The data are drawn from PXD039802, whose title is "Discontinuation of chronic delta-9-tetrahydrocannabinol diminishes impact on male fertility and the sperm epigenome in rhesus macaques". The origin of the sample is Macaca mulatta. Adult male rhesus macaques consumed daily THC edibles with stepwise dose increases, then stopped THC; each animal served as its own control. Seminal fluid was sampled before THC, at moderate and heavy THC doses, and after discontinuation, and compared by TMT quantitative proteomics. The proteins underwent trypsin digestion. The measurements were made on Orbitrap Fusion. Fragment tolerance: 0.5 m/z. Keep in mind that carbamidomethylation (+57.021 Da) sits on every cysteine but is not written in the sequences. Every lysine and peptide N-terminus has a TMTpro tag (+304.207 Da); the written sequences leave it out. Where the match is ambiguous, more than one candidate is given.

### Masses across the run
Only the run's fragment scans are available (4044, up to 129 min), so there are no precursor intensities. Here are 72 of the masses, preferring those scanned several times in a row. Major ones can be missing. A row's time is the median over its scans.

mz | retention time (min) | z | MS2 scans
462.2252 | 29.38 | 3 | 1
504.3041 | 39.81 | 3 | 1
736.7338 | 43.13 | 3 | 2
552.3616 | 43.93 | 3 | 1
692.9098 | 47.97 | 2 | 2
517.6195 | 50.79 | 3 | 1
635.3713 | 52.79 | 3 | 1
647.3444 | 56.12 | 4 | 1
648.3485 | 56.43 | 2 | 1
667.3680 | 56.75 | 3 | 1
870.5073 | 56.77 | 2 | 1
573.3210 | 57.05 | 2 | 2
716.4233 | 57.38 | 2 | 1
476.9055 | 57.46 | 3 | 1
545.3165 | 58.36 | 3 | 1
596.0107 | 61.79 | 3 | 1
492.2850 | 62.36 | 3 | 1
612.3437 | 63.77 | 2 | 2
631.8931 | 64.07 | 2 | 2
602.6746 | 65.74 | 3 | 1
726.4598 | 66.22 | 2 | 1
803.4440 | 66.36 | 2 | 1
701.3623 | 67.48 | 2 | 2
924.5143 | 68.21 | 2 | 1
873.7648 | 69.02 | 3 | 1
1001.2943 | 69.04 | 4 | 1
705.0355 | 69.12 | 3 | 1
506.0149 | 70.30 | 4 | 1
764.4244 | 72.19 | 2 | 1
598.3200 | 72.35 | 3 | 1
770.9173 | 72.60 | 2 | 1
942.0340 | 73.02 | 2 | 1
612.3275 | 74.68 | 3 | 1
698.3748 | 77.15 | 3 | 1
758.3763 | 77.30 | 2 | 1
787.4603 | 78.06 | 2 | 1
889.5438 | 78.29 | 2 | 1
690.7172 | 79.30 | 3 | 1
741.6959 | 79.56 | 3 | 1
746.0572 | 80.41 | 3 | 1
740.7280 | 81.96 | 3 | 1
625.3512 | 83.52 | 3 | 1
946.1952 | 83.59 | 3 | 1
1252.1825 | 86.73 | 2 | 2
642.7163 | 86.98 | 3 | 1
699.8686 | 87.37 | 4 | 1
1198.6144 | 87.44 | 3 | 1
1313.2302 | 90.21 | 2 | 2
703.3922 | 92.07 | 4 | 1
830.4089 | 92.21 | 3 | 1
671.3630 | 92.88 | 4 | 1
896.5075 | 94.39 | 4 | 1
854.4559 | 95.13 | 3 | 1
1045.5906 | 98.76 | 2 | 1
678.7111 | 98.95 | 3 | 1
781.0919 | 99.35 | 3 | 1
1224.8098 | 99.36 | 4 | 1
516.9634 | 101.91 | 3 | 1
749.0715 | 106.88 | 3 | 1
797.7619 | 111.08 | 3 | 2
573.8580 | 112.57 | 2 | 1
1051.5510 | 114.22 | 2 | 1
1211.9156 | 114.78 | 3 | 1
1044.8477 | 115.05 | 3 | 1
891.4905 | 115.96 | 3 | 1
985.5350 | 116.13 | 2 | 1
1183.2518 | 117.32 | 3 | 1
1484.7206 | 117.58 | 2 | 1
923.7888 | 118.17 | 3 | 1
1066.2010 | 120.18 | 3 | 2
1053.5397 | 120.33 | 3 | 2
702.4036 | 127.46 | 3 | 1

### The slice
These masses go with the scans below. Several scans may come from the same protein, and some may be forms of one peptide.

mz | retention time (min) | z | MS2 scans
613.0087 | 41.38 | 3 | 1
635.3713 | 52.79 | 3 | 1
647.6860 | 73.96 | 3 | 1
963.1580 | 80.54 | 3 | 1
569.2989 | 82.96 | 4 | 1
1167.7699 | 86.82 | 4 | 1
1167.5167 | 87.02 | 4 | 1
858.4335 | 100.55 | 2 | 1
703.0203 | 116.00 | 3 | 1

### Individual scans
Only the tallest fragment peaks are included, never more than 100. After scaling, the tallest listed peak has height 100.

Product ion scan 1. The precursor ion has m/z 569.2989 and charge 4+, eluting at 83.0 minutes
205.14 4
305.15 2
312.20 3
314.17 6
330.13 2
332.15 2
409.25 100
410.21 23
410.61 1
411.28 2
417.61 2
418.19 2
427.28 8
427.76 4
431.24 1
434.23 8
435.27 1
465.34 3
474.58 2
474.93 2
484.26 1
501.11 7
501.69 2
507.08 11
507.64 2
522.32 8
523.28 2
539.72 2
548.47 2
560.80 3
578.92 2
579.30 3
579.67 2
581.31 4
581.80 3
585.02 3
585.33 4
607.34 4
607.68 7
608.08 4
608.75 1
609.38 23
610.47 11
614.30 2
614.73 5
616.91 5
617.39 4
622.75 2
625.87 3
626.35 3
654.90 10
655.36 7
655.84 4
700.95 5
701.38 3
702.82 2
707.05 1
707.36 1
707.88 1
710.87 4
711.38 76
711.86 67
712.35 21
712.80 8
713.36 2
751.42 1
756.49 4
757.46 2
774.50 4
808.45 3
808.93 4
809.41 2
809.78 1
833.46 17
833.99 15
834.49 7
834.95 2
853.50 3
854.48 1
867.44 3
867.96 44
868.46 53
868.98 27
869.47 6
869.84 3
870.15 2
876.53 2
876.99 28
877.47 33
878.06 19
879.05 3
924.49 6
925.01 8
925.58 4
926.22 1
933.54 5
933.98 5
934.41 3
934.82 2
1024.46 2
Matched peaks: y2 312.20 | y3 409.25 | y4 522.32 | y5 609.38 | y7 853.50 | y10^2 625.87 | y13^2 808.45 | b1 434.23 | b4 774.50 | b8^2 654.90 | b9^2 711.38 | b12^2 876.99 | b12-18^2 867.96 | b11^2 or a5 833.46 | y3 M+1 410.21 | b1 M+1 435.27 | y4 M+1 523.28 | y5 M+1 610.47 | y7 M+1 854.48
Candidate: EPQDSYHFLPFSLPHR (99%)
Protein: Clusterin (CLU, A0A5F7ZJ02)

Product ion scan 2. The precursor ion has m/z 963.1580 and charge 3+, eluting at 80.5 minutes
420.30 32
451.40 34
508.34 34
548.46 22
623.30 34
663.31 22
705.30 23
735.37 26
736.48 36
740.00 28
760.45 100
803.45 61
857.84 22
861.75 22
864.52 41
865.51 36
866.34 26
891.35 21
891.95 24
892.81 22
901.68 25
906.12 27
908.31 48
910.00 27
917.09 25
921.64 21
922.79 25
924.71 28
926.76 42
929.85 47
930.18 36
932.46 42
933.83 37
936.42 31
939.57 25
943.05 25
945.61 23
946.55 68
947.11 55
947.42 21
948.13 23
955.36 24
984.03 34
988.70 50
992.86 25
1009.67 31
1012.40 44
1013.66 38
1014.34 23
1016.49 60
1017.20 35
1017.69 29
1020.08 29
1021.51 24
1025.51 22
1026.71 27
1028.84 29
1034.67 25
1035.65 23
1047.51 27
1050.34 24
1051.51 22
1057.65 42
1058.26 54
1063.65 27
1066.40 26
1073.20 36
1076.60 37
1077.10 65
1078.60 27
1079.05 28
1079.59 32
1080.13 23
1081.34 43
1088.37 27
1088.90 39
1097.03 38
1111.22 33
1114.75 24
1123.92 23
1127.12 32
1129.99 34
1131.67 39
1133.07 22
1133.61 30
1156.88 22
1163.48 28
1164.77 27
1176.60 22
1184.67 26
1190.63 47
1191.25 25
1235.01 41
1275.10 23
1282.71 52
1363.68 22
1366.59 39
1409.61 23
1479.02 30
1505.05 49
Matched peaks: y1 451.40 | y2 508.34 | y3 623.30 | y4 736.48 | y5 864.52 | y7 1078.60 | y9 1282.71 | y11 1479.02 | y11^2 740.00 | y20^2 1235.01 | b1 420.30 | b10 1409.61 | b10^2 705.30 | b12^2 803.45 | b17^2 1076.60 | b18^2 1133.07 | b19^2 1190.63 | b16^2 or y15^2 1012.40
Candidate: DTSTGVHCSCPVGFTLQLDGK (99%)
Protein: Signal peptide, CUB and EGF-like domain-containing protein 2 (SCUBE2, A0A1D5REG4)

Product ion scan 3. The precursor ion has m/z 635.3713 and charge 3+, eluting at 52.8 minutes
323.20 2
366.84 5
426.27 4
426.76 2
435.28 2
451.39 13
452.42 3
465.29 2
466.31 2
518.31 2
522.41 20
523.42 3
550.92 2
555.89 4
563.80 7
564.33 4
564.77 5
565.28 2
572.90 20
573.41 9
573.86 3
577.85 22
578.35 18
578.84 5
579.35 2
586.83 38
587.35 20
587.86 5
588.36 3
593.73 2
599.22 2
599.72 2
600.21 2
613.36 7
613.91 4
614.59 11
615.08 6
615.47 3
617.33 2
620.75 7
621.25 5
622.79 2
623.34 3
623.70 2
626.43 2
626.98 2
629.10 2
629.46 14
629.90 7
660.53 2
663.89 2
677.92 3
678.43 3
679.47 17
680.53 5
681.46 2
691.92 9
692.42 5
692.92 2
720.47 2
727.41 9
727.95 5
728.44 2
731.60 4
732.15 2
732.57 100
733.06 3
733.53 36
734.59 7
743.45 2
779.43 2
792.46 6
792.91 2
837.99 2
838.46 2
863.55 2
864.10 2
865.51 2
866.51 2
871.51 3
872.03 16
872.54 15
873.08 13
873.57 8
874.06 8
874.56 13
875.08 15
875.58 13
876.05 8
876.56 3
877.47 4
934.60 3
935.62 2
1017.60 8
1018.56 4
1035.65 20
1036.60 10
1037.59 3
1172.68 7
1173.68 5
Matched peaks: y1 451.39 | y2 522.41 | y4 732.57 | y11^2 720.47 | b1 465.29 | b2 578.35 | b3 679.47 | b5 877.47 | b6 934.60 | b7 1035.65 | b7^2 518.31 | b8 1172.68 | b8^2 586.83 | b10^2 691.92 | b11^2 727.41 | b7-18 1017.60 | b8-18^2 577.85 | precursor-18^3 629.46 | y1 M+1 452.42 | y2 M+1 523.42 | b3 M+1 680.53 | b6 M+1 935.62 | b7-18 M+1 1018.56 | b7 M+1 1036.60 | b8 M+1 1173.68
Candidate: CITPTGTHPLAK (99%)
Protein: Progranulin (GRN, F7HAN1)

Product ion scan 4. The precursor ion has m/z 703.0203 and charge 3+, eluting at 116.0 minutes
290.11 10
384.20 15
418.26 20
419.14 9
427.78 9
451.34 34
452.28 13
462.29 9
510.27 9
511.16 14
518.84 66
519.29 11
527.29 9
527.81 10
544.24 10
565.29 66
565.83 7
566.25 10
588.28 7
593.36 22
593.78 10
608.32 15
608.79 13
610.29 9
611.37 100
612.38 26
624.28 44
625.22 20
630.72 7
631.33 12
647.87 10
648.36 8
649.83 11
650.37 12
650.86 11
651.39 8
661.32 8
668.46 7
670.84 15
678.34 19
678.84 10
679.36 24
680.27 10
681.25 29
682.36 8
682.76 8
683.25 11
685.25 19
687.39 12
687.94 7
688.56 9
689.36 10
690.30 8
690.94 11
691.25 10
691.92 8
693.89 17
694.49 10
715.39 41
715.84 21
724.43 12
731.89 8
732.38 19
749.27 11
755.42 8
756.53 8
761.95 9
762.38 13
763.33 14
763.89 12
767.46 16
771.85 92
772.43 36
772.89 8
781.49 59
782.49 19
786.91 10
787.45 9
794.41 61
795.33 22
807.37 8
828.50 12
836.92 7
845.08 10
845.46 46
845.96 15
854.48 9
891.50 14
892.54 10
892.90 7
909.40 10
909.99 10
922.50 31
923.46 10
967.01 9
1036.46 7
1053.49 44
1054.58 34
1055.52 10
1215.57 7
Matched peaks: y2 290.11 | y3 418.26 | y4 565.29 | y5 678.34 | y6 807.37 | y7 922.50 | y8 1053.49 | y8^2 527.29 | y11^2 670.84 | y14^2 828.50 | b4 767.46 | b4^2 384.20 | b5 854.48 | b5^2 427.78 | b8^2 593.36 | b9^2 650.86 | b10^2 715.39 | b11^2 771.85 | b12^2 845.46 | b13^2 909.40 | b14^2 967.01 | y5-17 661.32 | y8-17 1036.46 | b3-17 679.36 | a3 668.46 | b3-17 M+1 680.27
Candidate: FSR[Deamidated]ASSIMDELFQDR (90%)
Protein: Clusterin (CLU, A0A5F7ZJ02)

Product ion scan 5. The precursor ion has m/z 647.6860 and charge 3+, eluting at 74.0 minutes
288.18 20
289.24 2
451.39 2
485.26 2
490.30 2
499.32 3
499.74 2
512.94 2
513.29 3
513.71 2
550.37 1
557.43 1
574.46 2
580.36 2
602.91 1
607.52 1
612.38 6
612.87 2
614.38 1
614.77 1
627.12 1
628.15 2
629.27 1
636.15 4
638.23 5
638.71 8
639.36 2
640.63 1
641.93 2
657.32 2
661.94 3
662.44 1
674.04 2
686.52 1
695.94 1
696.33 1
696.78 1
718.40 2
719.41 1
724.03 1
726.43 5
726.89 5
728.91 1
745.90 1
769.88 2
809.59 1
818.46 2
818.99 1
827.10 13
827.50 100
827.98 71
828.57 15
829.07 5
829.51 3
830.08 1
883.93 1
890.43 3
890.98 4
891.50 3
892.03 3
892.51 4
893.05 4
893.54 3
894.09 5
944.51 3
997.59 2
Matched peaks: y2 288.18 | y8 944.51 | y10^2 636.15 | b5 997.59 | b5^2 499.32 | b7^2 612.38 | b8^2 661.94 | b9^2 726.43 | b11^2 827.50
Candidate: RIPYYPEVESDLR (99%)
Protein: Sperm associated antigen 11B (SPAG11B, A0A5F7ZHF7)

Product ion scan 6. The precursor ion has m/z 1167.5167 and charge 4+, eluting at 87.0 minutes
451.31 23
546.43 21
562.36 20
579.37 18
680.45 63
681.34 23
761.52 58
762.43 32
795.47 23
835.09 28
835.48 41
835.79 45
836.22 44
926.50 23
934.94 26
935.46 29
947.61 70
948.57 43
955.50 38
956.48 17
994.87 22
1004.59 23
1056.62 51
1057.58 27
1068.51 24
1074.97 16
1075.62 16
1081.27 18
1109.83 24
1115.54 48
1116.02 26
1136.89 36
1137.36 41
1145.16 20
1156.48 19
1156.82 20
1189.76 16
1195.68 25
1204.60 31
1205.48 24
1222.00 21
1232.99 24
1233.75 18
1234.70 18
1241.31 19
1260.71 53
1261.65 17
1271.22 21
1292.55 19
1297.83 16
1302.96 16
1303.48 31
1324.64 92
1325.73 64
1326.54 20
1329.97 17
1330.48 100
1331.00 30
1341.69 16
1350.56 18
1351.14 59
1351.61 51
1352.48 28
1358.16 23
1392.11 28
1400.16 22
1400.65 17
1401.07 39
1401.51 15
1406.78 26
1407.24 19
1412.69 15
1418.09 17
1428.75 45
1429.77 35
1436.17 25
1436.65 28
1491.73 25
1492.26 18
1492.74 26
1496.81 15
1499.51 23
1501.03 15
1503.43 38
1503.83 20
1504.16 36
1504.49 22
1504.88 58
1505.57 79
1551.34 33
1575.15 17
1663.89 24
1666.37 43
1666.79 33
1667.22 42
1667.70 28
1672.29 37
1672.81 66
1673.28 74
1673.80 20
Matched peaks: y1 451.31 | y2 579.37 | y3 680.45 | y4 795.47 | y5 955.50 | y6 1056.62 | y8 1260.71 | y10 1428.75 | y15^2 1068.51 | y19^2 1350.56 | y20^2 1400.16 | y25^2 1672.29 | y25^3 1115.54 | b2 546.43 | b5 761.52 | b6 947.61 | b7 1004.59 | b9 1324.64 | b26^3 1136.89 | b28^3 1204.60 | y3 M+1 681.34 | b5 M+1 762.43 | b6 M+1 948.57 | y5 M+1 956.48 | y6 M+1 1057.58 | y8 M+1 1261.65 | b9 M+1 1325.73 | y10 M+1 1429.77
Candidate: LQSGAWGCCPFTQAVCCEDHIHCCPAGFTCDTQK (99%)
Protein: Progranulin (GRN, F7HAN1)

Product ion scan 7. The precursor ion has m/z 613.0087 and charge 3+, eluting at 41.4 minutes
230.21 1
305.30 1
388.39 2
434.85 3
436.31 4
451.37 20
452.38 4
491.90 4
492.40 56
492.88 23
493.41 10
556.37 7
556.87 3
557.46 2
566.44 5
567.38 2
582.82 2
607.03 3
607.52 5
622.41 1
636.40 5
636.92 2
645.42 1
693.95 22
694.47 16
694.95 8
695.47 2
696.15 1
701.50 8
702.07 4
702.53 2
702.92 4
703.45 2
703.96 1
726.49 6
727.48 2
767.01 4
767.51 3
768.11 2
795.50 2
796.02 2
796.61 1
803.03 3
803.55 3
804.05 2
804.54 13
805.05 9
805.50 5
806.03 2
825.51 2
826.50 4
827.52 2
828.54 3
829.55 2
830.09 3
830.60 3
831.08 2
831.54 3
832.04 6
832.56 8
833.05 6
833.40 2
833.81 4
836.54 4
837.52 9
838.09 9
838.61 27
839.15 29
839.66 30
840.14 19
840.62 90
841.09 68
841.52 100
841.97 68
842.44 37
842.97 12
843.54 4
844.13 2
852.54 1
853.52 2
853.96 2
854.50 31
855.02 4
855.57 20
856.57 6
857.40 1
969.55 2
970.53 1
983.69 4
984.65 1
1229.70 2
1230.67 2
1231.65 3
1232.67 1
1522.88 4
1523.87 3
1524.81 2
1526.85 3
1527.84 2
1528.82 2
Matched peaks: y1 451.37 | y2 566.44 | y3 726.49 | y4 854.50 | y5 969.55 | y6^2 701.50 | b1 436.31 | b2^2 434.85 | b3 983.69 | b3^2 492.40 | b4^2 556.37 | b5^2 636.40 | b6^2 693.95 | y4-17 837.52 | a2 840.62 | y1 M+1 452.38 | y2 M+1 567.38 | y3 M+1 727.48 | y5 M+1 970.53 | b3 M+1 984.65
Candidate: MKDQCDK (99%)
Protein: Clusterin (CLU, A0A5F7ZJ02)

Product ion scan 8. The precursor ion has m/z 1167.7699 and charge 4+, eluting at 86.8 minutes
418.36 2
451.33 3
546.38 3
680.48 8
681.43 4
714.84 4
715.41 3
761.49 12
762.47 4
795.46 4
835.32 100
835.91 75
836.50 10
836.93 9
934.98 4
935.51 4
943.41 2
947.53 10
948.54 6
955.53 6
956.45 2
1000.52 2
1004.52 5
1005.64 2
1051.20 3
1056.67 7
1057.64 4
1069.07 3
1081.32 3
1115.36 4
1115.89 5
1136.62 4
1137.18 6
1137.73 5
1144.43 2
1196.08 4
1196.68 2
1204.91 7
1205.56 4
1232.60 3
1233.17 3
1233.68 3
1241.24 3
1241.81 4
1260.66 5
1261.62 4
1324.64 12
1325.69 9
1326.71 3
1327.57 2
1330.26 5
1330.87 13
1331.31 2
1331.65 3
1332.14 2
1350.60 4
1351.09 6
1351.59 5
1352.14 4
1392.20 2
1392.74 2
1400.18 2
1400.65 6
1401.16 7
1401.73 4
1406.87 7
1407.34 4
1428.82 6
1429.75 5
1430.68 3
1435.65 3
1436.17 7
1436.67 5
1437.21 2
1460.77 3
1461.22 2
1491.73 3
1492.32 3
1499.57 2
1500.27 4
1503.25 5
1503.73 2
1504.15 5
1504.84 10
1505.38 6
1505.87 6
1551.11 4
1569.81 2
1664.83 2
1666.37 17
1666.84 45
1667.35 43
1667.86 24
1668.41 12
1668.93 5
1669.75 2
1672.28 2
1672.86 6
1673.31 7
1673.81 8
Matched peaks: y1 451.33 | y3 680.48 | y4 795.46 | y5 955.53 | y6 1056.67 | y8 1260.66 | y10 1428.82 | y19^2 1350.60 | y20^2 1400.18 | y21^2 1435.65 | y25^2 1672.28 | b1 418.36 | b2 546.38 | b5 761.49 | b6 947.53 | b7 1004.52 | b9 1324.64 | b12^2 835.32 | y3 M+1 681.43 | b5 M+1 762.47 | b6 M+1 948.54 | y5 M+1 956.45 | b7 M+1 1005.64 | y6 M+1 1057.64 | y8 M+1 1261.62 | b9 M+1 1325.69 | y10 M+1 1429.75
Candidate: LQSGAWGCCPFTQAVCCEDHIHCCPAGFTCDTQK selected as M+1 (85%)
Protein: Progranulin (GRN, F7HAN1)

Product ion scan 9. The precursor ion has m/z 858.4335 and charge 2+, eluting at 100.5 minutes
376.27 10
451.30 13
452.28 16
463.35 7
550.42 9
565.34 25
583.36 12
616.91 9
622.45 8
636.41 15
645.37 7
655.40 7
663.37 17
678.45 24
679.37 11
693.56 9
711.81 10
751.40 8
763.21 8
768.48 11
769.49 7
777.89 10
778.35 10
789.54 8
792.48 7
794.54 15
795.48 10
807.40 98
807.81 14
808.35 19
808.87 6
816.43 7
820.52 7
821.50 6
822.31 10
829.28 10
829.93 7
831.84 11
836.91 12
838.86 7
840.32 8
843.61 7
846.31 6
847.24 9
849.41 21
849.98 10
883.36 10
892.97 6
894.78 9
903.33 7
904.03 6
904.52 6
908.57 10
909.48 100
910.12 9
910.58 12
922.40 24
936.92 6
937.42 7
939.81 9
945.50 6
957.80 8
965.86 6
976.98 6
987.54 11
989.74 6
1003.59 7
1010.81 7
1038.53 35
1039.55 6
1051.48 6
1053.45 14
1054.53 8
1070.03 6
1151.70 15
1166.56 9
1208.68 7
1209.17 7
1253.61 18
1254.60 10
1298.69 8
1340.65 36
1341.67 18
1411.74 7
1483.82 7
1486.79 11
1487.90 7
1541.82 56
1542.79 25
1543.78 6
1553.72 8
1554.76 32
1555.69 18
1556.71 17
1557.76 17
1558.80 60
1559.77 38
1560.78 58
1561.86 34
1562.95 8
Compared with scan 4, the neutral mass is about 391.19 Da lighter. Recurring here: that scan's y4, y5, y6, y7 and y8. Moved by the same mass: that scan's b4 to 376.27 (b1 here), b5 to 463.35 (b2 here).
Matched peaks: y4 565.34 | y5 678.45 | y6 807.40 | y7 922.40 | y8 1053.45 | y9 1166.56 | y10 1253.61 | y11 1340.65 | b1 376.27 | b2 463.35 | b3 550.42 | b4 663.37 | b5 794.54 | b6 909.48 | b7 1038.53 | b8 1151.70 | b9 1298.69 | b11 1541.82 | y6-18 789.54 | b4-18 645.37 | precursor-18^2 849.41 | y5 M+1 679.37 | b7 M+1 1039.55 | y8 M+1 1054.53 | y10 M+1 1254.60 | y11 M+1 1341.67 | b11 M+1 1542.79
Candidate: ASSIMDELFQDR (99%)
Protein: Clusterin (CLU, A0A5F7ZJ02)

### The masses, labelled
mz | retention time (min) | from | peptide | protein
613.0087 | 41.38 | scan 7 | MKDQCDK | CLU
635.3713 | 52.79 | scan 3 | CITPTGTHPLAK | GRN
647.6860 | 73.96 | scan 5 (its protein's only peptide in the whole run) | RIPYYPEVESDLR | SPAG11B (rests on one peptide)
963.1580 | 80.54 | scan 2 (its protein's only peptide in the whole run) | DTSTGVHCSCPVGFTLQLDGK | SCUBE2 (rests on one peptide)
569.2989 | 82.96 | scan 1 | EPQDSYHFLPFSLPHR | CLU
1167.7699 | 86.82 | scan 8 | LQSGAWGCCPFTQAVCCEDHIHCCPAGFTCDTQK selected as M+1 | GRN
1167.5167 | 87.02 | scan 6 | LQSGAWGCCPFTQAVCCEDHIHCCPAGFTCDTQK | GRN
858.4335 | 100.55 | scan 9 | ASSIMDELFQDR | CLU
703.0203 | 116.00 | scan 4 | FSR[Deamidated]ASSIMDELFQDR | CLU

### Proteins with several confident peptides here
- Scans 1, 4, 7 and 9: 4 peptides of Clusterin (CLU, A0A5F7ZJ02). These scans cover residues 220-234, 239-254 and 338-344 of its 489 residues.
- Scans 3, 6 and 8: 2 peptides of Progranulin (GRN, F7HAN1). These scans cover residues 178-189 and 299-332 of its 593 residues.